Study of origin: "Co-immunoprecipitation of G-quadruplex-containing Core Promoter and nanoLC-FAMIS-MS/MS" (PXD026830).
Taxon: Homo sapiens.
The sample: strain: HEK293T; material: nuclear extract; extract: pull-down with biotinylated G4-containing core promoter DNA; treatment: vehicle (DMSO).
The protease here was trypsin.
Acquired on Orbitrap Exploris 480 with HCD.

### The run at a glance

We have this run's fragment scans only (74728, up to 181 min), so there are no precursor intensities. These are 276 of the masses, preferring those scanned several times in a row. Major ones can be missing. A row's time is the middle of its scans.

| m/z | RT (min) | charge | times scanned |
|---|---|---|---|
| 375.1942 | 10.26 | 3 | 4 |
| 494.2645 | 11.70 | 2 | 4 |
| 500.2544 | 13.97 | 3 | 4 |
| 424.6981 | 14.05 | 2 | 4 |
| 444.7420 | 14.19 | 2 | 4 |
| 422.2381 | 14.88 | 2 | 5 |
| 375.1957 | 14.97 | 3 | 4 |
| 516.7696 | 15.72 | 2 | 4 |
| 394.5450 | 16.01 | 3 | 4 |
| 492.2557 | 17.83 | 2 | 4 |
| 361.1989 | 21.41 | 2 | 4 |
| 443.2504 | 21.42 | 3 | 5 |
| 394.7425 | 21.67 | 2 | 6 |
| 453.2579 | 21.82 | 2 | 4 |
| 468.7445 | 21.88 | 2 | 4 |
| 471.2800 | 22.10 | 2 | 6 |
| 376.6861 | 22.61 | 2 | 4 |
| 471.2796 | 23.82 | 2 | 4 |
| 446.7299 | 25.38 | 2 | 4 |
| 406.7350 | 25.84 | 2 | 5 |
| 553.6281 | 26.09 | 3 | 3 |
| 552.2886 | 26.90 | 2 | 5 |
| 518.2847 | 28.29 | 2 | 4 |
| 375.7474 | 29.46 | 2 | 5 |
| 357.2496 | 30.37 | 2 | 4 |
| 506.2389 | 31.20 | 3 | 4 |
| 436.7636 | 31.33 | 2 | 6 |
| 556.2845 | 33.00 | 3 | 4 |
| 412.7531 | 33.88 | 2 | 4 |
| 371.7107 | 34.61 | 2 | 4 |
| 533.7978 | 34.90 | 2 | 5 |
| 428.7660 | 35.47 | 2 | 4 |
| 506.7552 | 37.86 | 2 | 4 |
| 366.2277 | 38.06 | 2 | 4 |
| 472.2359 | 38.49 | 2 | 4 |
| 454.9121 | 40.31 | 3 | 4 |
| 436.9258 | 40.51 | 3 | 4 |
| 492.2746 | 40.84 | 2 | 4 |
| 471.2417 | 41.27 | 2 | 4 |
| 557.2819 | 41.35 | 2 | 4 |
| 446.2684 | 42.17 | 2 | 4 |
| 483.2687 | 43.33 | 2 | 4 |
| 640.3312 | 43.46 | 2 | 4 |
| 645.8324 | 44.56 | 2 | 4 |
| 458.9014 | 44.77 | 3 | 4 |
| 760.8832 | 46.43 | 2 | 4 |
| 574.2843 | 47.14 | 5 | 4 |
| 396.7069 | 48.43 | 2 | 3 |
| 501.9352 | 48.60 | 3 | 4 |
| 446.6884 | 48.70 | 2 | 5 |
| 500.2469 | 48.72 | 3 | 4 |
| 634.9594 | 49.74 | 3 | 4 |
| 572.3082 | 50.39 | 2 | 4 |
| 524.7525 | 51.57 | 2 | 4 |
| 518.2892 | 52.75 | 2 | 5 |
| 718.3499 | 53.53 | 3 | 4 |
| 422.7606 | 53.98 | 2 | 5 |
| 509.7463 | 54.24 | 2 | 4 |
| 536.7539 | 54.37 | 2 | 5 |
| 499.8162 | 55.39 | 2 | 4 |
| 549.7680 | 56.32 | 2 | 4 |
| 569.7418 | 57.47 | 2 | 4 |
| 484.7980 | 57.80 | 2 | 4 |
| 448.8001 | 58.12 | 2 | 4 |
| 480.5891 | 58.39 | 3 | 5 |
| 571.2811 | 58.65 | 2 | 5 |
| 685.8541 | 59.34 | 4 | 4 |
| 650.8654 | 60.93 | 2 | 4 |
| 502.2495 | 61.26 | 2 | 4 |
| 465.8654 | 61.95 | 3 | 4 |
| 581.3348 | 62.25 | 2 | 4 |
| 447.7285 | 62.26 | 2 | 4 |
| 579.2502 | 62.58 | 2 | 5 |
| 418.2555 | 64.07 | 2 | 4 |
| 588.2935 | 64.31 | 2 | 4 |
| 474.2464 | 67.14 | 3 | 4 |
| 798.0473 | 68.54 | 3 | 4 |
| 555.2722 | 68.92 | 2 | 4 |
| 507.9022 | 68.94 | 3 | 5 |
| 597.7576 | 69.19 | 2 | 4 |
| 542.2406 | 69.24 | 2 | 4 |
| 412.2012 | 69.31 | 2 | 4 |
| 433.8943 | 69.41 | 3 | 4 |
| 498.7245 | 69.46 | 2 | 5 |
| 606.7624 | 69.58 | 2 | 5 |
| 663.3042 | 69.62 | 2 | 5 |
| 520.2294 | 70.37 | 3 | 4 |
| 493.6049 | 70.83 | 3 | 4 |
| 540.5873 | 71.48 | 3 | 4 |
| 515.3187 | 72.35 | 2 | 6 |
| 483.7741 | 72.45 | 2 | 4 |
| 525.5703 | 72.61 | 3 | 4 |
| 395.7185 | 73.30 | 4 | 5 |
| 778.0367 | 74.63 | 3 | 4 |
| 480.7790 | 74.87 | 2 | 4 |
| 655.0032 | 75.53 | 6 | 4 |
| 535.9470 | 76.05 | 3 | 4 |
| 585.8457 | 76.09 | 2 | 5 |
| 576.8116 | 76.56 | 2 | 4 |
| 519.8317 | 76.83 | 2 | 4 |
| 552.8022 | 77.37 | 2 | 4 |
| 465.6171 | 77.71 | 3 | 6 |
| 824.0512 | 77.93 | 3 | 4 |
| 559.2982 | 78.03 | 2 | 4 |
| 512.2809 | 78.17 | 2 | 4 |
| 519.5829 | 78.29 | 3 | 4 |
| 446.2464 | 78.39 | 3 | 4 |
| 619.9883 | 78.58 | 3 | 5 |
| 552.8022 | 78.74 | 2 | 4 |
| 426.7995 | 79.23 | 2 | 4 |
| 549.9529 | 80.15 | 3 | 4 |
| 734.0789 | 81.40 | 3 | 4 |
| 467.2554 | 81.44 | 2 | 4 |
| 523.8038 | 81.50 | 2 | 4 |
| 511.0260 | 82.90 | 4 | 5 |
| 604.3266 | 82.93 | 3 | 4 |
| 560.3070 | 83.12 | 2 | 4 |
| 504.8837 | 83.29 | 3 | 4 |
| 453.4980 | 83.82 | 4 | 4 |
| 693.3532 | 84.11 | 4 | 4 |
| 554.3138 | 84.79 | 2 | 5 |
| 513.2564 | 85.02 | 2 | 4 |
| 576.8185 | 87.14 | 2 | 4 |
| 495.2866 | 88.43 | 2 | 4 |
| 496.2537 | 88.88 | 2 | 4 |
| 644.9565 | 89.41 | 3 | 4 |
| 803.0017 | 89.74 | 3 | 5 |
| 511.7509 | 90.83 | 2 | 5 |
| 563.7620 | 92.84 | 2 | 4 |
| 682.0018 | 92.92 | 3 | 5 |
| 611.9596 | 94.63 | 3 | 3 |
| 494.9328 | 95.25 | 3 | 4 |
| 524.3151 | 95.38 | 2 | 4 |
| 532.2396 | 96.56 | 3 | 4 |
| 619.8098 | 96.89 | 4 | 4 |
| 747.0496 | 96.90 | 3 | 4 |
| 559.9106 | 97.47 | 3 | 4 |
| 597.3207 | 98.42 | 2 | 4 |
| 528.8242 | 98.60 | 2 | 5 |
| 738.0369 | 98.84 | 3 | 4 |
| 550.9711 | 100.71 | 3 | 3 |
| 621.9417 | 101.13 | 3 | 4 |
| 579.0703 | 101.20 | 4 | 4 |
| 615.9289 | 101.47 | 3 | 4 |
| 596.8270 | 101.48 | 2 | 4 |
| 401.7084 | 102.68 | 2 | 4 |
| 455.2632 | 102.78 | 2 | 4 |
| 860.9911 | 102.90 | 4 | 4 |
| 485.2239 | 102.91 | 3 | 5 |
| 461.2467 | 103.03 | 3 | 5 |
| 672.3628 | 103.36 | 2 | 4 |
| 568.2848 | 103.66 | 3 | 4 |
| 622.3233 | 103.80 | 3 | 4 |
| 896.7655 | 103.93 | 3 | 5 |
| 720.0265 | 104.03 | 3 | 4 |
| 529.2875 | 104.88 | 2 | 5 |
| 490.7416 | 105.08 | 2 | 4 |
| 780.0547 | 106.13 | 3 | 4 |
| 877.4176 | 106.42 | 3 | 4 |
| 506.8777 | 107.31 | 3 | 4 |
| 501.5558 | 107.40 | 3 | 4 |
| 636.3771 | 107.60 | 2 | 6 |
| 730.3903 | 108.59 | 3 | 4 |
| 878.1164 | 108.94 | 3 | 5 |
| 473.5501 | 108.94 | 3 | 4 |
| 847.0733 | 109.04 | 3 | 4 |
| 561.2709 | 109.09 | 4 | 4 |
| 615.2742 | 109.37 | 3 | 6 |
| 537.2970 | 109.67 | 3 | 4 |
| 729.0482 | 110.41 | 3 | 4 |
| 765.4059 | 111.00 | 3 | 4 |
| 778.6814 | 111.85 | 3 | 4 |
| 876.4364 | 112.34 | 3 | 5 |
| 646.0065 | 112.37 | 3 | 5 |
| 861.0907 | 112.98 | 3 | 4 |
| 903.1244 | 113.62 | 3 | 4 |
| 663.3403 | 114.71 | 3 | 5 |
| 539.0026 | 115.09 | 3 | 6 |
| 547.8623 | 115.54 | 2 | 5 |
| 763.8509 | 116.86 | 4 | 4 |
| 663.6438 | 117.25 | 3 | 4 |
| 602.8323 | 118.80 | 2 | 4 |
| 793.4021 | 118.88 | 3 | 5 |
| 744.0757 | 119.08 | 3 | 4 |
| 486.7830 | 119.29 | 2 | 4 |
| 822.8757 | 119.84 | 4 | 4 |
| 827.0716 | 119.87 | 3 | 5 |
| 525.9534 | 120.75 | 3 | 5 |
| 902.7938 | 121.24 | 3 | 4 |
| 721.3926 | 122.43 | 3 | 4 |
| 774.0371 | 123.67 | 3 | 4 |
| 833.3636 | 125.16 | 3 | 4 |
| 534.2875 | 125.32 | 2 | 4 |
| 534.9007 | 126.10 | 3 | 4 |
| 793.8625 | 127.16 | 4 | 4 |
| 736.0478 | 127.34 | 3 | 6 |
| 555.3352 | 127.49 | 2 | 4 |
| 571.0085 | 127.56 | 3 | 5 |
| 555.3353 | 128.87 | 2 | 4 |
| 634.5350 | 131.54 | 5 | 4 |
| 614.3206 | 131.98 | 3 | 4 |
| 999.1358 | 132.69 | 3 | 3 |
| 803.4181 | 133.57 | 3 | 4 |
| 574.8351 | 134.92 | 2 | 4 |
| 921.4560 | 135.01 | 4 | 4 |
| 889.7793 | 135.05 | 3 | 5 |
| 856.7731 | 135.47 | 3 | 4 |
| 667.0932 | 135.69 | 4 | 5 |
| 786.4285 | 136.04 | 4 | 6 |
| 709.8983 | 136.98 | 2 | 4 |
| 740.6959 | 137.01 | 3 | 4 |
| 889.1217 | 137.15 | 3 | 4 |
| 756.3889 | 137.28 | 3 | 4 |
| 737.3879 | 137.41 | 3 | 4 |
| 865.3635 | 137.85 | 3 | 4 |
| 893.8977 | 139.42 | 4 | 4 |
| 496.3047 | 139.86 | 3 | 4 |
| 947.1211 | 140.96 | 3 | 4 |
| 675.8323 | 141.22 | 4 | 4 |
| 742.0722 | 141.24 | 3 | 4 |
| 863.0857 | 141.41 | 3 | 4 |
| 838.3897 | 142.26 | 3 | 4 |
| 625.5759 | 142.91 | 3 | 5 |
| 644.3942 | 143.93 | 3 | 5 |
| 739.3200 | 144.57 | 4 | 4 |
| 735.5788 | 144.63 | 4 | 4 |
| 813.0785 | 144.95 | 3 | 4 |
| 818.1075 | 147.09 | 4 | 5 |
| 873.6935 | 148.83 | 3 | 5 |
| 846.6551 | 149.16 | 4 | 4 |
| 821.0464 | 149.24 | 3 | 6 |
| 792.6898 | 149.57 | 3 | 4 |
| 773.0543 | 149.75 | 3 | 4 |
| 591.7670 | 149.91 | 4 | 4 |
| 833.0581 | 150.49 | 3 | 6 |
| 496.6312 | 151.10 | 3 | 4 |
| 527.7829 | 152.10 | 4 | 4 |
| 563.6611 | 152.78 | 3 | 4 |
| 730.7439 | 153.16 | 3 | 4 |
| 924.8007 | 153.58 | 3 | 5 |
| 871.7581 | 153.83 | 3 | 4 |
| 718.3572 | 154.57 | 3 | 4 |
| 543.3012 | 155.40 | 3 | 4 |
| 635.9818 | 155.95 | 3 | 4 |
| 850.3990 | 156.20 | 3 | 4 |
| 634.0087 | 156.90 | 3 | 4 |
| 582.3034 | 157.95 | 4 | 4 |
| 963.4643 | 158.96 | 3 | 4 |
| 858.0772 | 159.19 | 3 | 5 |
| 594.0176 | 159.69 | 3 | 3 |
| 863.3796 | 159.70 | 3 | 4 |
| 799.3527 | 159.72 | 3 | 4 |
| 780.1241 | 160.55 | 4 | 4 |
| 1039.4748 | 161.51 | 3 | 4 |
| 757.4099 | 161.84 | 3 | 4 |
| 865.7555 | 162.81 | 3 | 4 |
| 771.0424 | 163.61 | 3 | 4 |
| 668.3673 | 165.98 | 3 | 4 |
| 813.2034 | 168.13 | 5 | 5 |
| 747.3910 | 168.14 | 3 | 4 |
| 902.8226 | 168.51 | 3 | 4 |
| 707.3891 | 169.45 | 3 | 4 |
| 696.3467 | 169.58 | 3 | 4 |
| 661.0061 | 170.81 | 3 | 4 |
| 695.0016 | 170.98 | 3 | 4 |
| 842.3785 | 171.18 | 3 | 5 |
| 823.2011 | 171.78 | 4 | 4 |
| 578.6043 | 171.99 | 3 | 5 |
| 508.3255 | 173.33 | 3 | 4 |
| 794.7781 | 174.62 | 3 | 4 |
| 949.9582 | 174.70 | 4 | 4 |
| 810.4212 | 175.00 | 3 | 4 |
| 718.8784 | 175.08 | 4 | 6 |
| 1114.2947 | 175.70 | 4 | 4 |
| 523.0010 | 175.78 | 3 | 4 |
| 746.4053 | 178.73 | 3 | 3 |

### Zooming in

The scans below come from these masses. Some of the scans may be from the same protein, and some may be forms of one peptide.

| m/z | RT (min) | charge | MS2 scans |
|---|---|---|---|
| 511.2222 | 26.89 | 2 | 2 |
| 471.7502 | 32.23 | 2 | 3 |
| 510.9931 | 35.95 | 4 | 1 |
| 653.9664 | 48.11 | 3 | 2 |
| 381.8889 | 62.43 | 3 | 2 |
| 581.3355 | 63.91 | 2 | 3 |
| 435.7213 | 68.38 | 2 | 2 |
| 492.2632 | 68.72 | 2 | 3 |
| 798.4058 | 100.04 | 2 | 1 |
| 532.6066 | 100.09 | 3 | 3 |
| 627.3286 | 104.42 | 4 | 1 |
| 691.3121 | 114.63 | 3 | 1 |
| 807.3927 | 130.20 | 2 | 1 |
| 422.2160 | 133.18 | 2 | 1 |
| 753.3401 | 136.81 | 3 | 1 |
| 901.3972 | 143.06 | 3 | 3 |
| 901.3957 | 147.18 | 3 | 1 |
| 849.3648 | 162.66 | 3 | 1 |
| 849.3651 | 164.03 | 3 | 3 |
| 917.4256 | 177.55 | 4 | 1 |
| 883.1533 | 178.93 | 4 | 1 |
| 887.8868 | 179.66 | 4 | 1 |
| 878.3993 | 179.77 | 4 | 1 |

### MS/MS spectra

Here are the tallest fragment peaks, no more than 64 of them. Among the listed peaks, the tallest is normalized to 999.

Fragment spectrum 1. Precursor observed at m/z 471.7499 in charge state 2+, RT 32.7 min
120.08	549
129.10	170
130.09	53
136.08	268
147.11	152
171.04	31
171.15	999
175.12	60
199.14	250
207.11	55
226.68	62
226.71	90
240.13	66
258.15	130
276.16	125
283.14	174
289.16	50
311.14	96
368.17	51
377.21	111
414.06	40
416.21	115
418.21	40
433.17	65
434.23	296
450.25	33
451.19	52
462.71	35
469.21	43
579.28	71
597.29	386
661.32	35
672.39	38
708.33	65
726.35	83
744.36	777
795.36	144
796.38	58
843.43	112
Likeliest peptide: VVFYGTEK
ID confidence: 99%
Protein: X-ray repair cross-complementing protein 6 (XRCC6, P12956)
Matched peaks: 147.11 [y(1)], 276.16 [y(2)], 377.21 [y(3)], 434.23 [y(4)], 597.29 [y(5)], 744.36 [y(6)], 843.43 [y(7)], 199.14 [b(2)], 129.10 [y(1)-H2O], 130.09 [y(1)-NH3], 258.15 [y(2)-H2O], 416.21 [y(4)-H2O], 579.28 [y(5)-H2O], 726.35 [y(6)-H2O], 171.15 [a(2)], 283.14 [int(FY-CO)], 311.14 [int(FY)], 368.17 [int(FYG)], 469.21 [int(FYGT)], 120.08 [imm(F)], 136.08 [imm(Y)]

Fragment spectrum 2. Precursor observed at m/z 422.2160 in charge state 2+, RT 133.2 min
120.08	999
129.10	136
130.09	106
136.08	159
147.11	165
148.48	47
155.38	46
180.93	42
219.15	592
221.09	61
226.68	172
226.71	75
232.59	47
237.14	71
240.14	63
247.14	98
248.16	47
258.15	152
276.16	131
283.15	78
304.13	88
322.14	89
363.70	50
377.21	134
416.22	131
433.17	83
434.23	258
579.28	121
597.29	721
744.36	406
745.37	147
Against scan 1, this peptide measures about 99.07 Da lighter. The peaks in common include scan 1's y(1), y(2), y(3), y(4), y(5) and y(6).
Likeliest peptide: VFYGTEK
ID confidence: 99%
Protein: X-ray repair cross-complementing protein 6 (XRCC6, P12956)
Matched peaks: 147.11 [y(1)], 276.16 [y(2)], 377.21 [y(3)], 434.23 [y(4)], 597.29 [y(5)], 744.36 [y(6)], 247.14 [b(2)], 129.10 [y(1)-H2O], 130.09 [y(1)-NH3], 258.15 [y(2)-H2O], 416.22 [y(4)-H2O], 579.28 [y(5)-H2O], 219.15 [a(2)], 221.09 [int(YG)], 304.13 [int(YGT-H2O)], 322.14 [int(YGT)], 120.08 [imm(F)], 136.08 [imm(Y)]

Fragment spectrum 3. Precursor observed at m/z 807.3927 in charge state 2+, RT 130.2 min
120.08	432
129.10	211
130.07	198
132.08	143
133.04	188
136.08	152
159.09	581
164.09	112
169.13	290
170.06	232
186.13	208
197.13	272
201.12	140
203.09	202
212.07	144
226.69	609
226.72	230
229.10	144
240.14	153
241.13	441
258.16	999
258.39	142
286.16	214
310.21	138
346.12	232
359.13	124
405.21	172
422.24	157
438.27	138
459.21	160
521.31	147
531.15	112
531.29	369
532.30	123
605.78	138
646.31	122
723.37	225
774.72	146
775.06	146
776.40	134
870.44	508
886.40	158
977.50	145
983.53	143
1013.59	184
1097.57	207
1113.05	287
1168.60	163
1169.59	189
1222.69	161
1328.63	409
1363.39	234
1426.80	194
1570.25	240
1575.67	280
Likeliest peptide: WVC[+57.0215]ANLFSDVQFK
ID confidence: 99%
Protein: X-ray repair cross-complementing protein 6 (XRCC6, P12956)
Matched peaks: 422.24 [y(3)], 521.31 [y(4)], 723.37 [y(6)], 870.44 [y(7)], 983.53 [y(8)], 1097.57 [y(9)], 1168.60 [y(10)], 1328.63 [y(11)], 286.16 [b(2)], 129.10 [y(1)-H2O], 405.21 [y(3)-NH3], 258.16 [a(2)], 346.12 [int(C[+57.0215]AN)], 120.08 [imm(F)], 133.04 [imm(C(cam))], 159.09 [imm(W)]

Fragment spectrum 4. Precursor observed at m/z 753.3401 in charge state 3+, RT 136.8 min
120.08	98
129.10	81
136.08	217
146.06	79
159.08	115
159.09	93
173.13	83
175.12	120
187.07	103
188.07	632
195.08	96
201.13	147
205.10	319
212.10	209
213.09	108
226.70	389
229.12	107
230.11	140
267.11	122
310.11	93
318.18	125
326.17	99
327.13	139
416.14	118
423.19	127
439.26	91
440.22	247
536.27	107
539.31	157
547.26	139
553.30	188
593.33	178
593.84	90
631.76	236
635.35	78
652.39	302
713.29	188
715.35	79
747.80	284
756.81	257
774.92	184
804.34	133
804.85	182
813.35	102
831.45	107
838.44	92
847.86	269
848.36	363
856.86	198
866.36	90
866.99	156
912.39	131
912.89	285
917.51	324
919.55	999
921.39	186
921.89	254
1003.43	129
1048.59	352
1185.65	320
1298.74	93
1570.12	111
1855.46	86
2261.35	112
Likeliest peptide: RFQDMMGHGSDYSLSEVLW
ID confidence: 99%
Protein: X-ray repair cross-complementing protein 6 (XRCC6, P12956)
Matched peaks: 205.10 [y(1)], 318.18 [y(2)], 547.26 [b(4)], 866.36 [b(7)], 1003.43 [b(8)], 631.76 [b(11)²⁺], 713.29 [b(12)²⁺], 756.81 [b(13)²⁺], 813.35 [b(14)²⁺], 856.86 [b(15)²⁺], 921.39 [b(16)²⁺], 848.36 [b(7)-H2O], 747.80 [b(13)-H2O²⁺], 804.34 [b(14)-H2O²⁺], 847.86 [b(15)-H2O²⁺], 912.39 [b(16)-H2O²⁺], 120.08 [imm(F)], 136.08 [imm(Y)], 159.09 [imm(W)], 921.89 [b(16)²⁺ iso1]

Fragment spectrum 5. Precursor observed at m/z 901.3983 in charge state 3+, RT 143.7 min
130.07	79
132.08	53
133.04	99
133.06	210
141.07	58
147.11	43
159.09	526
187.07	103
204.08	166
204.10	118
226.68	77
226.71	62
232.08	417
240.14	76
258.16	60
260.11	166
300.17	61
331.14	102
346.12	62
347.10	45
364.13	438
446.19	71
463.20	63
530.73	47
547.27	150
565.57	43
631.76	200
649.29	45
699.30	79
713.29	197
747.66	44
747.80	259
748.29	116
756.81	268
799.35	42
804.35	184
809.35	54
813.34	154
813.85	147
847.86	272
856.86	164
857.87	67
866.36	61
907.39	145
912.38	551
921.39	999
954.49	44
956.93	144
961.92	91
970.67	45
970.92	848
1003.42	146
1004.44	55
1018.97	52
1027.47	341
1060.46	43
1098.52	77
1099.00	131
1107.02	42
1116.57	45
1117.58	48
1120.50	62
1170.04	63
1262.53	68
Compared with scan 4, this peptide measures about 444.17 Da heavier. The peaks in common include scan 4's b(4), b(8), b(11)²⁺, b(12)²⁺, b(13)²⁺, b(14)²⁺, b(15)²⁺ and b(16)²⁺.
Likeliest peptide: RFQDMMGHGSDYSLSEVLWVC[+57.0215]AN
ID confidence: 99%
Protein: X-ray repair cross-complementing protein 6 (XRCC6, P12956)
Matched peaks: 133.06 [y(1)], 204.10 [y(2)], 364.13 [y(3)], 463.20 [y(4)], 649.29 [y(5)], 547.27 [b(4)], 809.35 [b(6)], 1003.42 [b(8)], 1060.46 [b(9)], 530.73 [b(9)²⁺], 631.76 [b(11)²⁺], 713.29 [b(12)²⁺], 756.81 [b(13)²⁺], 813.34 [b(14)²⁺], 856.86 [b(15)²⁺], 921.39 [b(16)²⁺], 970.92 [b(17)²⁺], 1027.47 [b(18)²⁺], 1120.50 [b(19)²⁺], 1170.04 [b(20)²⁺], 187.07 [y(2)-NH3], 346.12 [y(3)-H2O], 347.10 [y(3)-NH3], 1004.44 [y(18)-NH3²⁺], 331.14 [b(5)-NH3²⁺], 747.80 [b(13)-H2O²⁺], 748.29 [b(13)-NH3²⁺], 804.35 [b(14)-H2O²⁺], 847.86 [b(15)-H2O²⁺], 912.38 [b(16)-H2O²⁺], 961.92 [b(17)-H2O²⁺], 232.08 [int(C[+57.0215]A)], 260.11 [int(VC[+57.0215])], 300.17 [int(LW)], 446.19 [int(WVC[+57.0215])], 133.04 [imm(C(cam))], 159.09 [imm(W)]

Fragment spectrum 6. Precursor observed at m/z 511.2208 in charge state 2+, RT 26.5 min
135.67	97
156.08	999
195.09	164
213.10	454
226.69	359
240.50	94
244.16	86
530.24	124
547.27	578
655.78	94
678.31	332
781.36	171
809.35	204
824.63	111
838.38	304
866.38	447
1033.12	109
Likeliest peptide: RFQDMMGH
ID confidence: 99%
Protein: X-ray repair cross-complementing protein 6 (XRCC6, P12956)
Matched peaks: 156.08 [y(1)], 213.10 [y(2)], 547.27 [b(4)], 678.31 [b(5)], 809.35 [b(6)], 866.38 [b(7)], 195.09 [y(2)-H2O], 530.24 [b(4)-NH3], 838.38 [a(7)]

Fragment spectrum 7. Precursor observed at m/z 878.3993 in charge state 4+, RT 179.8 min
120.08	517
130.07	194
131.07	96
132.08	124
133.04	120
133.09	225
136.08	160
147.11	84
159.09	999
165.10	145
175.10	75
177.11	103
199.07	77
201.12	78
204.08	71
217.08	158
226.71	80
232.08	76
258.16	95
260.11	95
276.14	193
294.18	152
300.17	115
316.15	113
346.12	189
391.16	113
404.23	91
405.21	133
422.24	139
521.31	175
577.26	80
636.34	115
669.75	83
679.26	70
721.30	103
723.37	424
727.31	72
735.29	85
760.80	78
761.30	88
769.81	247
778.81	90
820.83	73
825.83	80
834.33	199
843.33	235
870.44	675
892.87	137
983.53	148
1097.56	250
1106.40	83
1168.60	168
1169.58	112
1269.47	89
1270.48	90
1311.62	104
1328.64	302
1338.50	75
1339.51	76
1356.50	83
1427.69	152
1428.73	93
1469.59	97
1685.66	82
Compared with scan 3, this peptide measures about 1896.80 Da heavier. Recurring here: that scan's y(3), y(4), y(6), y(7), y(8), y(9), y(10) and y(11).
Likeliest peptide: FQDMMGHGSDYSLSEVLWVC[+57.0215]ANLFSDVQFK
ID confidence: 99%
Protein: X-ray repair cross-complementing protein 6 (XRCC6, P12956)
Matched peaks: 147.11 [y(1)], 294.18 [y(2)], 422.24 [y(3)], 521.31 [y(4)], 636.34 [y(5)], 723.37 [y(6)], 870.44 [y(7)], 983.53 [y(8)], 1097.56 [y(9)], 1168.60 [y(10)], 1328.64 [y(11)], 1427.69 [y(12)], 276.14 [b(2)], 391.16 [b(3)], 1106.40 [b(10)], 1269.47 [b(11)], 1356.50 [b(12)], 1469.59 [b(13)], 735.29 [b(13)²⁺], 778.81 [b(14)²⁺], 1685.66 [b(15)], 843.33 [b(15)²⁺], 892.87 [b(16)²⁺], 404.23 [y(3)-H2O], 405.21 [y(3)-NH3], 1311.62 [y(11)-NH3], 1338.50 [b(12)-H2O], 669.75 [b(12)-H2O²⁺], 769.81 [b(14)-H2O²⁺], 834.33 [b(15)-H2O²⁺], 199.07 [int(SE-H2O)], 201.12 [int(SL)], 204.08 [int(C[+57.0215]A-CO)], 217.08 [int(SE)], 232.08 [int(C[+57.0215]A)], 260.11 [int(VC[+57.0215])], 300.17 [int(LW)], 316.15 [int(SEV)], 346.12 [int(C[+57.0215]AN)], 120.08 [imm(F)], 133.04 [imm(C(cam))], 136.08 [imm(Y)], 159.09 [imm(W)], 1270.48 [b(11) iso1], 1339.51 [b(12)-H2O iso1]

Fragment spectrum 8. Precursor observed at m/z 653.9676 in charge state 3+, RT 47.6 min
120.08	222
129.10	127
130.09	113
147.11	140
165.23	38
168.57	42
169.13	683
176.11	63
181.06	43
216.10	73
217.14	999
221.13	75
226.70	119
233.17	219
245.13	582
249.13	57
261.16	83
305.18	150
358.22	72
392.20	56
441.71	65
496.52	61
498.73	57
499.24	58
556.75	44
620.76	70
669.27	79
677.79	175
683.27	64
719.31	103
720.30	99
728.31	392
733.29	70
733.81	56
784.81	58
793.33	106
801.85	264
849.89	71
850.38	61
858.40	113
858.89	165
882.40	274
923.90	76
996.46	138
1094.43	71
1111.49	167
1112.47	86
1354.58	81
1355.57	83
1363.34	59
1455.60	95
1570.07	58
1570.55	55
Likeliest peptide: IMLFTNEDNPH[+57.0215]GNDSAK
ID confidence: 55%
Could also be: IMLFTNEDNPHGND[+57.0215]SAK, probability 15%; another sequence or form, probability 30%
Protein: X-ray repair cross-complementing protein 6 (XRCC6, P12956), if the peptide is right
Matched peaks, assuming the first: 147.11 [y(1)], 305.18 [y(3)], 882.40 [y(8)], 441.71 [y(8)²⁺], 996.46 [y(9)], 498.73 [y(9)²⁺], 1111.49 [y(10)], 620.76 [y(11)²⁺], 1354.58 [y(12)], 677.79 [y(12)²⁺], 1455.60 [y(13)], 728.31 [y(13)²⁺], 801.85 [y(14)²⁺], 858.40 [y(15)²⁺], 923.90 [y(16)²⁺], 245.13 [b(2)], 358.22 [b(3)], 129.10 [y(1)-H2O], 130.09 [y(1)-NH3], 1094.43 [y(10)-NH3], 669.27 [y(12)-NH3²⁺], 719.31 [y(13)-H2O²⁺], 793.33 [y(14)-NH3²⁺], 849.89 [y(15)-NH3²⁺], 217.14 [a(2)], 216.10 [int(TN)], 221.13 [int(FT-CO)], 233.17 [int(LF-CO)], 249.13 [int(FT)], 261.16 [int(LF)], 120.08 [imm(F)], 499.24 [y(9)²⁺ iso1], 858.89 [y(15)²⁺ iso1]

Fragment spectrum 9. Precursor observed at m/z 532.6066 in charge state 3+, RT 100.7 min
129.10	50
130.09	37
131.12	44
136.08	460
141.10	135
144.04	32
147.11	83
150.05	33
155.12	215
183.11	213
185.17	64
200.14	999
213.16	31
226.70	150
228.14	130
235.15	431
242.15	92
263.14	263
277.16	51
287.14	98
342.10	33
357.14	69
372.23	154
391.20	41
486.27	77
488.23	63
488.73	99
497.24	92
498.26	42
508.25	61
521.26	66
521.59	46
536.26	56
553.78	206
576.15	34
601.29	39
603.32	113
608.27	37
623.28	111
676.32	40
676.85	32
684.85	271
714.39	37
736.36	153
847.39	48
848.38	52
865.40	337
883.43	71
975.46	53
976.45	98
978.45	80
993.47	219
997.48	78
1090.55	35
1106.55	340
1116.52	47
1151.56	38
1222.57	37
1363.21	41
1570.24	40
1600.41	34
Likeliest peptide: NIYVLQELDNPGAK, carrying a sodium ion in place of a proton (+21.982 Da) at an undetermined site
ID confidence: 90%
Protein: X-ray repair cross-complementing protein 6 (XRCC6, P12956)
Matched peaks: 147.11 [y(1)], 372.23 [y(4)], 486.27 [y(5)], 601.29 [y(6)], 714.39 [y(7)], 865.40 [y(8)], 993.47 [y(9)], 497.24 [y(9)²⁺], 1106.55 [y(10)], 553.78 [y(10)²⁺], 603.32 [y(11)²⁺], 684.85 [y(12)²⁺], 228.14 [b(2)], 391.20 [b(3)], 129.10 [y(1)-H2O], 130.09 [y(1)-NH3], 847.39 [y(8)-H2O], 848.38 [y(8)-NH3], 975.46 [y(9)-H2O], 976.45 [y(9)-NH3], 488.23 [y(9)-H2O²⁺], 488.73 [y(9)-NH3²⁺], 676.32 [y(12)-NH3²⁺], 200.14 [a(2)], 185.17 [int(VL-CO)], 213.16 [int(VL)], 235.15 [int(YV-CO)], 242.15 [int(LQ)], 263.14 [int(YV)], 277.16 [int(IY)], 136.08 [imm(Y)]

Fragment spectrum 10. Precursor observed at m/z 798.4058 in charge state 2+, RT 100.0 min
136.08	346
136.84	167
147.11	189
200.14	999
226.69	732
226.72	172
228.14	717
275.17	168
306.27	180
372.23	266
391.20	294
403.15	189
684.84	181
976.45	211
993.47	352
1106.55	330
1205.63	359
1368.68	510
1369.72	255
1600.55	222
The same neutral mass as scan 9, at another charge. Shared peaks include scan 9's b(2), b(3), y(1), y(4), y(9), y(10) and y(12)²⁺.
Likeliest peptide: NIYVLQELDNPGAK with a sodium ion in place of a proton (+21.982 Da); the site is not settled
ID confidence: 90%
Protein: X-ray repair cross-complementing protein 6 (XRCC6, P12956)
Matched peaks: 147.11 [y(1)], 275.17 [y(3)], 372.23 [y(4)], 993.47 [y(9)], 1106.55 [y(10)], 1205.63 [y(11)], 1368.68 [y(12)], 684.84 [y(12)²⁺], 228.14 [b(2)], 391.20 [b(3)], 976.45 [y(9)-NH3], 200.14 [a(2)], 136.08 [imm(Y)]

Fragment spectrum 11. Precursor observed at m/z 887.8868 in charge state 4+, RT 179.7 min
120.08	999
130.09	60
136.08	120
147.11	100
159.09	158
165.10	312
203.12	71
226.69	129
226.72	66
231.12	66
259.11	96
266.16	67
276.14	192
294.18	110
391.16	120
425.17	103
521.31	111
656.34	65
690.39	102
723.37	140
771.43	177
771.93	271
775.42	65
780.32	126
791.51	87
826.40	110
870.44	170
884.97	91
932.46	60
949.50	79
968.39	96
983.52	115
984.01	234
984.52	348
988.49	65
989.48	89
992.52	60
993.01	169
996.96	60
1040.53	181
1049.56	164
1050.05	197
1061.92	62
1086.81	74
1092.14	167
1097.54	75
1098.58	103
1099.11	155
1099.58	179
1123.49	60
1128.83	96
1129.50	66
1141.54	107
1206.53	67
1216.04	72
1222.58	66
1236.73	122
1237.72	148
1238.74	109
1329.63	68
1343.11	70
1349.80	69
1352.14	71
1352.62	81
Likeliest peptide: FQDMMGHGSDYSLSEVLWVC[+57.0215]ANLFSDVQFK with a calcium ion in place of two protons (+37.947 Da) (unlocalised)
ID confidence: 40%
Could also be: another sequence or form, probability 60%
Protein: X-ray repair cross-complementing protein 6 (XRCC6, P12956), if the peptide is right
Matched peaks: 147.11 [y(1)], 294.18 [y(2)], 521.31 [y(4)], 723.37 [y(6)], 870.44 [y(7)], 983.52 [y(8)], 996.96 [y(16)²⁺], 276.14 [b(2)], 391.16 [b(3)], 968.39 [b(17)²⁺], 130.09 [y(1)-NH3], 1343.11 [y(23)-NH3²⁺], 259.11 [b(2)-NH3], 120.08 [imm(F)], 136.08 [imm(Y)], 159.09 [imm(W)]

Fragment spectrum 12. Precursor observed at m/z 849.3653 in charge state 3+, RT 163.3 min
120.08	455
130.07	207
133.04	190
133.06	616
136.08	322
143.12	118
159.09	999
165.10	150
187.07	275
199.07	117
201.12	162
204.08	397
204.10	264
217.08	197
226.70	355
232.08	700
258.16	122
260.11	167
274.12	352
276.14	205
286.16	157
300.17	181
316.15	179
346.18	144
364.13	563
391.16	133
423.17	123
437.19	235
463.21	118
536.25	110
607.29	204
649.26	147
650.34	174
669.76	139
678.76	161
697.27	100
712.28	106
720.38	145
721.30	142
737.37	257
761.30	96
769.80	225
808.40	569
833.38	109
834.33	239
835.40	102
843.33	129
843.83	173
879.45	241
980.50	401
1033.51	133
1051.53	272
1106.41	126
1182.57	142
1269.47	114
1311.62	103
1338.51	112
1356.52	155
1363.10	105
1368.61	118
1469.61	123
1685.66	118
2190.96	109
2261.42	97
Against scan 5, the neutral mass is about 156.10 Da lighter. Shared peaks include scan 5's y(1), y(2), y(3) and y(4). Shifted by that mass, divided by the ion's charge: that scan's b(4) to 391.16 (b(3) here), b(13)²⁺ to 678.76 (b(12)²⁺ here), b(16)²⁺ to 843.33 (b(15)²⁺ here).
Likeliest peptide: FQDMMGHGSDYSLSEVLWVC[+57.0215]AN
ID confidence: 90%
Protein: X-ray repair cross-complementing protein 6 (XRCC6, P12956)
Matched peaks: 133.06 [y(1)], 204.10 [y(2)], 364.13 [y(3)], 463.21 [y(4)], 276.14 [b(2)], 391.16 [b(3)], 1106.41 [b(10)], 1269.47 [b(11)], 1356.52 [b(12)], 678.76 [b(12)²⁺], 1685.66 [b(15)], 843.33 [b(15)²⁺], 187.07 [y(2)-NH3], 1338.51 [b(12)-H2O], 669.76 [b(12)-H2O²⁺], 769.80 [b(14)-H2O²⁺], 834.33 [b(15)-H2O²⁺], 316.15 [int(SEV)], 120.08 [imm(F)], 133.04 [imm(C(cam))], 136.08 [imm(Y)], 159.09 [imm(W)], 843.83 [b(15)²⁺ iso1]

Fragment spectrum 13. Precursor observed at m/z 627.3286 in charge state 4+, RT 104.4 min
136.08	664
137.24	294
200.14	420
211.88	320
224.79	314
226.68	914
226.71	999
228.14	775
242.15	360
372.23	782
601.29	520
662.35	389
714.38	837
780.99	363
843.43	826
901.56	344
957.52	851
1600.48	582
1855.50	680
Relative to scan 9, the neutral mass is about 910.49 Da heavier. Recurring here: that scan's y(4), y(6) and y(7).
Likeliest peptide: DKNSVNFKNIYVLQELDNPGAK
ID confidence: 60%
Could also be: another sequence or form, probability 40%
Protein: X-ray repair cross-complementing protein 6 (XRCC6, P12956), if the peptide is right
Matched peaks: 372.23 [y(4)], 601.29 [y(6)], 714.38 [y(7)], 843.43 [y(8)], 662.35 [b(11)²⁺], 200.14 [y(2)-H2O], 136.08 [imm(Y)]

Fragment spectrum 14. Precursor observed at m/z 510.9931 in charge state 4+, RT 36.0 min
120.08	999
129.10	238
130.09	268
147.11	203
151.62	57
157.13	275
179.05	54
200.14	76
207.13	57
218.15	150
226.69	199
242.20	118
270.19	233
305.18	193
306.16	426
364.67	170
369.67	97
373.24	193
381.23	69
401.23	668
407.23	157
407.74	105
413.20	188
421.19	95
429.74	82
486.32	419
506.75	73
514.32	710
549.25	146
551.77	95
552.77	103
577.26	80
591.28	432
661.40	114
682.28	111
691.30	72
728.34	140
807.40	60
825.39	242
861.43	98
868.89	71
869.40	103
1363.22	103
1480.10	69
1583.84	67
Likeliest peptide: RIMLFT[-18.0106]NEDNPHGNDSAK
ID confidence: 70%
Could also be: RIMLFTNED[-18.0106]NPHGNDSAK, probability 10%; RIMLFTNE[-18.0106]DNPHGNDSAK, probability 5%
Protein: X-ray repair cross-complementing protein 6 (XRCC6, P12956)
Matched peaks, assuming the first: 147.11 [y(1)], 218.15 [y(2)], 305.18 [y(3)], 591.28 [y(6)], 728.34 [y(7)], 364.67 [y(7)²⁺], 825.39 [y(8)], 413.20 [y(8)²⁺], 270.19 [b(2)], 401.23 [b(3)], 514.32 [b(4)], 429.74 [b(7)²⁺], 551.77 [b(9)²⁺], 868.89 [b(15)²⁺], 129.10 [y(1)-H2O], 130.09 [y(1)-NH3], 200.14 [y(2)-H2O], 682.28 [y(13)-NH3²⁺], 242.20 [a(2)], 373.24 [a(3)], 486.32 [a(4)], 506.75 [parent-NH3⁴⁺], 120.08 [imm(F)], 869.40 [b(15)²⁺ iso1]

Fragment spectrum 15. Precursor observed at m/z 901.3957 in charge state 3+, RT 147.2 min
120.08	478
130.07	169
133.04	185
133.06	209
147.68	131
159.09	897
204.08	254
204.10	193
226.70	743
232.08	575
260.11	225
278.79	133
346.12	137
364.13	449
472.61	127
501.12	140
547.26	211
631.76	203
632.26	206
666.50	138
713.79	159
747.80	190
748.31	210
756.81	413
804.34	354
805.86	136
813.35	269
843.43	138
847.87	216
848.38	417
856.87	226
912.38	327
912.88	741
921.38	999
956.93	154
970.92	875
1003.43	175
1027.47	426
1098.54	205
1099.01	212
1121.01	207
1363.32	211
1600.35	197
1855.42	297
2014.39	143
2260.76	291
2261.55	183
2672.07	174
Same precursor as scan 5, but 3 min later. The peaks in common include scan 5's b(14)²⁺, b(15)²⁺, b(16)²⁺, b(17)²⁺, b(18)²⁺, y(1), y(2) and y(3).
Likeliest peptide: RFQDMMGHGSDYSLSEVLWVC[+57.0215]AN
ID confidence: 99%
Protein: X-ray repair cross-complementing protein 6 (XRCC6, P12956)
Matched peaks: 133.06 [y(1)], 204.10 [y(2)], 364.13 [y(3)], 547.26 [b(4)], 1003.43 [b(8)], 631.76 [b(11)²⁺], 756.81 [b(13)²⁺], 813.35 [b(14)²⁺], 856.87 [b(15)²⁺], 921.38 [b(16)²⁺], 970.92 [b(17)²⁺], 1027.47 [b(18)²⁺], 632.26 [y(5)-NH3], 747.80 [b(13)-H2O²⁺], 804.34 [b(14)-H2O²⁺], 847.87 [b(15)-H2O²⁺], 912.38 [b(16)-H2O²⁺], 912.88 [b(16)-NH3²⁺], 204.08 [int(C[+57.0215]A-CO)], 232.08 [int(C[+57.0215]A)], 260.11 [int(VC[+57.0215])], 120.08 [imm(F)], 133.04 [imm(C(cam))], 159.09 [imm(W)], 848.38 [b(15)-H2O²⁺ iso1]

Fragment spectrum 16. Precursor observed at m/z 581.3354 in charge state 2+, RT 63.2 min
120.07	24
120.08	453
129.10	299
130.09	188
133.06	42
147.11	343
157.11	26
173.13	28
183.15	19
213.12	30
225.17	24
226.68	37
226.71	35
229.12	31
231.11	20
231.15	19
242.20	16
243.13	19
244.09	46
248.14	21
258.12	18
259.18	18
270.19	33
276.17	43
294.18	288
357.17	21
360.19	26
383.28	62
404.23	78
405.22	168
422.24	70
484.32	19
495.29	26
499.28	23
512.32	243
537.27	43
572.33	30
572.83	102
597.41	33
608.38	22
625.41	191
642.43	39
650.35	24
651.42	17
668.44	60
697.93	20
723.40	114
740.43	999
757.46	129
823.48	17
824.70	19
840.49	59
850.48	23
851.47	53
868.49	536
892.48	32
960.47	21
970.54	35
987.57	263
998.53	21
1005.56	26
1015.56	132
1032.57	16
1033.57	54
Likeliest peptide: RILELDQFK
ID confidence: 99%
Protein: X-ray repair cross-complementing protein 6 (XRCC6, P12956)
Matched peaks: 147.11 [y(1)], 294.18 [y(2)], 422.24 [y(3)], 537.27 [y(4)], 650.35 [y(5)], 892.48 [y(7)], 1005.56 [y(8)], 270.19 [b(2)], 383.28 [b(3)], 512.32 [b(4)], 625.41 [b(5)], 740.43 [b(6)], 868.49 [b(7)], 1015.56 [b(8)], 129.10 [y(1)-H2O], 130.09 [y(1)-NH3], 276.17 [y(2)-H2O], 404.23 [y(3)-H2O], 405.22 [y(3)-NH3], 495.29 [b(4)-NH3], 608.38 [b(5)-NH3], 723.40 [b(6)-NH3], 850.48 [b(7)-H2O], 851.47 [b(7)-NH3], 998.53 [b(8)-NH3], 242.20 [a(2)], 597.41 [a(5)], 840.49 [a(7)], 987.57 [a(8)], 572.33 [parent-H2O²⁺], 572.83 [parent-NH3²⁺], 229.12 [int(LD)], 243.13 [int(LE)], 244.09 [int(DQ)], 120.08 [imm(F)]

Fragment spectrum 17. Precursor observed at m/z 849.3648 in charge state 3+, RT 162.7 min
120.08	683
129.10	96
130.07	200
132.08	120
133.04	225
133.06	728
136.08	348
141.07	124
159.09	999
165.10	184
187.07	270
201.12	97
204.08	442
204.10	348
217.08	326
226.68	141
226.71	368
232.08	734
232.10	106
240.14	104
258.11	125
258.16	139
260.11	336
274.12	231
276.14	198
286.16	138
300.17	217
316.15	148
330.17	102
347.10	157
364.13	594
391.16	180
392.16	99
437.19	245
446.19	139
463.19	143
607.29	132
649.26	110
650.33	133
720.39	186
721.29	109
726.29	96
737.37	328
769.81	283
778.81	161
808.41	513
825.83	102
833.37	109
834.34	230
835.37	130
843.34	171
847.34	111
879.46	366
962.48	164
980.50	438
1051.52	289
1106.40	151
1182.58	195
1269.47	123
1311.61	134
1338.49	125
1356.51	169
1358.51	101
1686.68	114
The same precursor as scan 12. The peaks in common include scan 12's b(3), b(10), b(11), b(12), b(15)²⁺, y(1), y(3) and y(4).
Likeliest peptide: FQDMMGHGSDYSLSEVLWVC[+57.0215]AN
ID confidence: 90%
Protein: X-ray repair cross-complementing protein 6 (XRCC6, P12956)
Matched peaks: 133.06 [y(1)], 364.13 [y(3)], 463.19 [y(4)], 276.14 [b(2)], 391.16 [b(3)], 1106.40 [b(10)], 1269.47 [b(11)], 1356.51 [b(12)], 778.81 [b(14)²⁺], 843.34 [b(15)²⁺], 187.07 [y(2)-NH3], 347.10 [y(3)-NH3], 1338.49 [b(12)-H2O], 726.29 [b(13)-H2O²⁺], 769.81 [b(14)-H2O²⁺], 834.34 [b(15)-H2O²⁺], 316.15 [int(SEV)], 330.17 [int(LSE)], 446.19 [int(WVC[+57.0215])], 120.08 [imm(F)], 133.04 [imm(C(cam))], 136.08 [imm(Y)], 159.09 [imm(W)]

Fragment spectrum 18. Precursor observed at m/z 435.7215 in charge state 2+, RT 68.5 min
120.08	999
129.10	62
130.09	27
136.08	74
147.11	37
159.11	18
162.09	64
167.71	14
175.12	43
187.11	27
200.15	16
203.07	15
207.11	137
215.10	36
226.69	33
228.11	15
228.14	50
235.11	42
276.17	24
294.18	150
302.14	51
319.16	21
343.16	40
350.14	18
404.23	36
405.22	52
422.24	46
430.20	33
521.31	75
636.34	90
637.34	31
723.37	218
Relative to scan 3, this peptide measures about 743.34 Da lighter. The peaks in common include that scan's y(3), y(4) and y(6).
Likeliest peptide: FSDVQFK
ID confidence: 99%
Protein: X-ray repair cross-complementing protein 6 (XRCC6, P12956)
Matched peaks: 147.11 [y(1)], 294.18 [y(2)], 422.24 [y(3)], 521.31 [y(4)], 636.34 [y(5)], 723.37 [y(6)], 235.11 [b(2)], 350.14 [b(3)], 129.10 [y(1)-H2O], 130.09 [y(1)-NH3], 276.17 [y(2)-H2O], 404.23 [y(3)-H2O], 405.22 [y(3)-NH3], 207.11 [a(2)], 187.11 [int(DV-CO)], 203.07 [int(SD)], 215.10 [int(DV)], 228.14 [int(VQ)], 302.14 [int(SDV)], 343.16 [int(DVQ)], 430.20 [int(SDVQ)], 120.08 [imm(F)]

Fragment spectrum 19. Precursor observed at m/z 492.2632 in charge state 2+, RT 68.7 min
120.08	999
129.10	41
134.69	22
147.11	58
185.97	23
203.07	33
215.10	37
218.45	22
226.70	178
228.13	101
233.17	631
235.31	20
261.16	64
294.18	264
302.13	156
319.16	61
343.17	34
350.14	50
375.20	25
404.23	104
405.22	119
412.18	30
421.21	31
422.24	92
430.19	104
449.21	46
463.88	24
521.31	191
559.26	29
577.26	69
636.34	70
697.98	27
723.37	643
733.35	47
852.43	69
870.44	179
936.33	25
Against scan 18, this peptide measures about 113.08 Da heavier. The peaks in common include scan 18's y(1), y(2), y(3), y(4), y(5) and y(6).
Likeliest peptide: LFSDVQFK
ID confidence: 99%
Protein: X-ray repair cross-complementing protein 6 (XRCC6, P12956)
Matched peaks: 147.11 [y(1)], 294.18 [y(2)], 422.24 [y(3)], 521.31 [y(4)], 636.34 [y(5)], 723.37 [y(6)], 870.44 [y(7)], 261.16 [b(2)], 129.10 [y(1)-H2O], 404.23 [y(3)-H2O], 405.22 [y(3)-NH3], 852.43 [y(7)-H2O], 233.17 [a(2)], 203.07 [int(SD)], 215.10 [int(DV)], 228.13 [int(VQ)], 302.13 [int(SDV)], 343.17 [int(DVQ)], 350.14 [int(FSD)], 375.20 [int(VQF)], 430.19 [int(SDVQ)], 449.21 [int(FSDV)], 120.08 [imm(F)]

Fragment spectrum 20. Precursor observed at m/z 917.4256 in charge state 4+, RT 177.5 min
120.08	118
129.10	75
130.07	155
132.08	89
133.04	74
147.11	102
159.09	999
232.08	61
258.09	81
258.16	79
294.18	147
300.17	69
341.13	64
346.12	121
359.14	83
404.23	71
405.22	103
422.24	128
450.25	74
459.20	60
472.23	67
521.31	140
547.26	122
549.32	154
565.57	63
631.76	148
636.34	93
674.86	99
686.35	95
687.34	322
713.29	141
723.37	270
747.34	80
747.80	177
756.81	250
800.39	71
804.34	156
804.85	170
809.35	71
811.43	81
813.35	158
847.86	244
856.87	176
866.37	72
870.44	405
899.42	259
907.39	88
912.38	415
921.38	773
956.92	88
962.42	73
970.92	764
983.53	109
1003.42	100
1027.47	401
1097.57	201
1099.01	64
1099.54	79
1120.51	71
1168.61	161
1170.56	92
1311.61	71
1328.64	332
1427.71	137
Against scan 7, this peptide measures about 156.11 Da heavier. Shared peaks include scan 7's y(5), y(6), y(7), y(8), y(9), y(10), y(11) and y(12). Shifted by that mass, divided by the ion's charge: scan 7's b(3) to 547.26 (b(4) here), b(13)²⁺ to 813.35 (b(14)²⁺ here), b(14)²⁺ to 856.87 (b(15)²⁺ here), b(15)²⁺ to 921.38 (b(16)²⁺ here), b(16)²⁺ to 970.92 (b(17)²⁺ here).
Likeliest peptide: RFQDMMGHGSDYSLSEVLWVC[+57.0215]ANLFSDVQFK
ID confidence: 99%
Protein: X-ray repair cross-complementing protein 6 (XRCC6, P12956)
Matched peaks: 147.11 [y(1)], 294.18 [y(2)], 422.24 [y(3)], 521.31 [y(4)], 636.34 [y(5)], 723.37 [y(6)], 870.44 [y(7)], 983.53 [y(8)], 1097.57 [y(9)], 1168.61 [y(10)], 1328.64 [y(11)], 1427.71 [y(12)], 547.26 [b(4)], 809.35 [b(6)], 866.37 [b(7)], 1003.42 [b(8)], 631.76 [b(11)²⁺], 713.29 [b(12)²⁺], 756.81 [b(13)²⁺], 813.35 [b(14)²⁺], 856.87 [b(15)²⁺], 921.38 [b(16)²⁺], 970.92 [b(17)²⁺], 1027.47 [b(18)²⁺], 1120.51 [b(19)²⁺], 747.34 [b(19)³⁺], 129.10 [y(1)-H2O], 404.23 [y(3)-H2O], 405.22 [y(3)-NH3], 1311.61 [y(11)-NH3], 747.80 [b(13)-H2O²⁺], 804.34 [b(14)-H2O²⁺], 847.86 [b(15)-H2O²⁺], 912.38 [b(16)-H2O²⁺], 232.08 [int(C[+57.0215]A)], 300.17 [int(LW)], 346.12 [int(C[+57.0215]AN)], 459.20 [int(C[+57.0215]ANL)], 120.08 [imm(F)], 133.04 [imm(C(cam))], 159.09 [imm(W)], 804.85 [b(14)-H2O²⁺ iso1]

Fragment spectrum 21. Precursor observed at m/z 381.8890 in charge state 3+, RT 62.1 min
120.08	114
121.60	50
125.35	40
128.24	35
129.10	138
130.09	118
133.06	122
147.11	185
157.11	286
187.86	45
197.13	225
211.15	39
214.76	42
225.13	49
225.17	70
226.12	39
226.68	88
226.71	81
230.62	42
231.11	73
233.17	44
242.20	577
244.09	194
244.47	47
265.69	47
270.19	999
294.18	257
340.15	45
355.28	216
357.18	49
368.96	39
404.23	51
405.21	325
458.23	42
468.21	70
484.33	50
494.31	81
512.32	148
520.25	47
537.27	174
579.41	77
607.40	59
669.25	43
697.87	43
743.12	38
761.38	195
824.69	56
Compared with scan 16, the neutral mass is about 18.01 Da lighter. The peaks in common include that scan's b(2), y(1), y(2) and y(4). Shifted by that mass: that scan's b(4) to 494.31, b(5) to 607.40.
Likeliest peptide: RILE[-18.0106]LDQFK
ID confidence: 80%
Could also be: another sequence or form, probability 20%
Protein: X-ray repair cross-complementing protein 6 (XRCC6, P12956), if the peptide is right
Matched peaks: 147.11 [y(1)], 294.18 [y(2)], 537.27 [y(4)], 761.38 [y(6)], 270.19 [b(2)], 494.31 [b(4)], 607.40 [b(5)], 129.10 [y(1)-H2O], 130.09 [y(1)-NH3], 404.23 [y(3)-H2O], 405.21 [y(3)-NH3], 520.25 [y(4)-NH3], 242.20 [a(2)], 355.28 [a(3)], 197.13 [int(LE[-18.0106]-CO)], 225.13 [int(LE[-18.0106])], 244.09 [int(DQ)], 340.15 [int(E[-18.0106]LD)], 357.18 [int(LDQ)], 468.21 [int(E[-18.0106]LDQ)], 120.08 [imm(F)]

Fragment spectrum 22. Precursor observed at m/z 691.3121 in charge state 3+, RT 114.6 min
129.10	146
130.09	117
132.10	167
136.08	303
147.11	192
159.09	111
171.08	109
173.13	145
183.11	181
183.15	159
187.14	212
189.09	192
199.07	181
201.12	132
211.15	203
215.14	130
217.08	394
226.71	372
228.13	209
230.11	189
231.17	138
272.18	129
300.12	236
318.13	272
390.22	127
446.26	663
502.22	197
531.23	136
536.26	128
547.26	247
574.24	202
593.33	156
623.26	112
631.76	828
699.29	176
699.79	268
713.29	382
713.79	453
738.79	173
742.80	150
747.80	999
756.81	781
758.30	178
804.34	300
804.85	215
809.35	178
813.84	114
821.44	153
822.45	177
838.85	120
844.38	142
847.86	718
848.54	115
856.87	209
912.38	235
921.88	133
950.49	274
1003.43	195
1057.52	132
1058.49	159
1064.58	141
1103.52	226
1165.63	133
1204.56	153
Relative to scan 4, this peptide measures about 186.08 Da lighter. Shared peaks include scan 4's b(4), b(8), b(11)²⁺, b(12)²⁺, b(13)²⁺ and b(15)²⁺. Moved by the same mass: that scan's y(2) to 132.10 (y(1) here).
Likeliest peptide: RFQDMMGHGSDYSLSEVL
ID confidence: 99%
Protein: X-ray repair cross-complementing protein 6 (XRCC6, P12956)
Matched peaks: 132.10 [y(1)], 231.17 [y(2)], 547.26 [b(4)], 809.35 [b(6)], 1003.43 [b(8)], 502.22 [b(8)²⁺], 574.24 [b(10)²⁺], 631.76 [b(11)²⁺], 713.29 [b(12)²⁺], 756.81 [b(13)²⁺], 856.87 [b(15)²⁺], 623.26 [b(11)-NH3²⁺], 747.80 [b(13)-H2O²⁺], 804.34 [b(14)-H2O²⁺], 847.86 [b(15)-H2O²⁺], 912.38 [b(16)-H2O²⁺], 173.13 [int(SL-CO)], 183.11 [int(SL-H2O)], 189.09 [int(SE-CO)], 199.07 [int(SE-H2O)], 201.12 [int(SL)], 217.08 [int(SE)], 136.08 [imm(Y)], 713.79 [b(12)²⁺ iso1]

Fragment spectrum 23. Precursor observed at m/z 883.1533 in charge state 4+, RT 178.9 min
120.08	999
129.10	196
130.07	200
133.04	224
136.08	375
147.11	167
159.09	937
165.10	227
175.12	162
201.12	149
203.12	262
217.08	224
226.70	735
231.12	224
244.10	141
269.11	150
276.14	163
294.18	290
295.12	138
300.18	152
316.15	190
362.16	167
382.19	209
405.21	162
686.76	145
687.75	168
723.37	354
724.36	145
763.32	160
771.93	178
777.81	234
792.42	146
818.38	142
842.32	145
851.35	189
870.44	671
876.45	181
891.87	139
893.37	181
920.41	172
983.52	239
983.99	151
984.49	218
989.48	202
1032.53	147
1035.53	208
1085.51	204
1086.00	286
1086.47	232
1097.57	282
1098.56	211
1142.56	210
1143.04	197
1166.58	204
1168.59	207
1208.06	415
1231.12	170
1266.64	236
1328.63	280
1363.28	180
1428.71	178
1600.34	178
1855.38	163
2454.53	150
Likeliest peptide: FQDMM[+15.9949]GHGSDYSLSEVLWVC[+57.0215]ANLFSDVQFK at M+3
ID confidence: 45%
Could also be: FQDM[+15.9949]MGHGSDYSLSEVLWVC[+57.0215]ANLFSDVQFK at M+3, probability 40%; another sequence or form, probability 15%
Protein: X-ray repair cross-complementing protein 6 (XRCC6, P12956)
Matched peaks, assuming the first: 147.11 [y(1)], 294.18 [y(2)], 723.37 [y(6)], 870.44 [y(7)], 983.52 [y(8)], 1097.57 [y(9)], 1168.59 [y(10)], 1328.63 [y(11)], 276.14 [b(2)], 686.76 [b(12)²⁺], 851.35 [b(15)²⁺], 129.10 [y(1)-H2O], 405.21 [y(3)-NH3], 777.81 [b(14)-H2O²⁺], 842.32 [b(15)-H2O²⁺], 891.87 [b(16)-H2O²⁺], 316.15 [int(SEV)], 120.08 [imm(F)], 133.04 [imm(C(cam))], 136.08 [imm(Y)], 159.09 [imm(W)]

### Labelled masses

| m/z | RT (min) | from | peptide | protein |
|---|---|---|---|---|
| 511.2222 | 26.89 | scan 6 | RFQDMMGH | XRCC6 |
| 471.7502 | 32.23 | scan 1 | VVFYGTEK | XRCC6 |
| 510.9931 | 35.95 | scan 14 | RIMLFT[-18.0106]NEDNPHGNDSAK (site uncertain) | XRCC6 |
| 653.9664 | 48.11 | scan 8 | IMLFTNEDNPH[+57.0215]GNDSAK (uncertain) | XRCC6, if the peptide is right |
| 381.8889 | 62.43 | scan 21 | RILE[-18.0106]LDQFK (uncertain) | XRCC6, if the peptide is right |
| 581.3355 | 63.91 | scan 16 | RILELDQFK | XRCC6 |
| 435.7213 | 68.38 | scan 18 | FSDVQFK | XRCC6 |
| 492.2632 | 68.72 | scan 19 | LFSDVQFK | XRCC6 |
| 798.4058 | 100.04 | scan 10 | NIYVLQELDNPGAK with a sodium ion in place of a proton (+21.982 Da); the site is not settled | XRCC6 |
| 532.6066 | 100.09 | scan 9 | NIYVLQELDNPGAK with a sodium ion in place of a proton (+21.982 Da); the site is not settled | XRCC6 |
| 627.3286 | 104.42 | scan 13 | DKNSVNFKNIYVLQELDNPGAK (uncertain) | XRCC6, if the peptide is right |
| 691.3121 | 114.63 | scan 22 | RFQDMMGHGSDYSLSEVL | XRCC6 |
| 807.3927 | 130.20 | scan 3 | WVC[+57.0215]ANLFSDVQFK | XRCC6 |
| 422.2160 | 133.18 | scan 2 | VFYGTEK | XRCC6 |
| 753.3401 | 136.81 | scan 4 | RFQDMMGHGSDYSLSEVLW | XRCC6 |
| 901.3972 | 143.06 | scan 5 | RFQDMMGHGSDYSLSEVLWVC[+57.0215]AN | XRCC6 |
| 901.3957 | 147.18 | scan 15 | RFQDMMGHGSDYSLSEVLWVC[+57.0215]AN | XRCC6 |
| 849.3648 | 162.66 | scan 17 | FQDMMGHGSDYSLSEVLWVC[+57.0215]AN | XRCC6 |
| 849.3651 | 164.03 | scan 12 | FQDMMGHGSDYSLSEVLWVC[+57.0215]AN | XRCC6 |
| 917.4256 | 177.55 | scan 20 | RFQDMMGHGSDYSLSEVLWVC[+57.0215]ANLFSDVQFK | XRCC6 |
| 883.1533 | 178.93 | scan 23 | FQDMM[+15.9949]GHGSDYSLSEVLWVC[+57.0215]ANLFSDVQFK at M+3 (site uncertain) | XRCC6 |
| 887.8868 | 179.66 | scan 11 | FQDMMGHGSDYSLSEVLWVC[+57.0215]ANLFSDVQFK + a calcium ion in place of two protons (+37.947 Da) (site open) (only a guess) | XRCC6, if the peptide is right |
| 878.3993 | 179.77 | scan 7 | FQDMMGHGSDYSLSEVLWVC[+57.0215]ANLFSDVQFK | XRCC6 |

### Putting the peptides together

- Scans 1, 2, 3, 4, 5, 6, 7, 9, 10, 12, 14, 15, 16, 17, 18, 19, 20, 22 and 23: 15 peptides of X-ray repair cross-complementing protein 6 (XRCC6, P12956). These scans cover residues 85-92, 101-123, 130-160 and 165-182 of its 609 residues. Scans 8, 11, 13 and 21 may belong here too.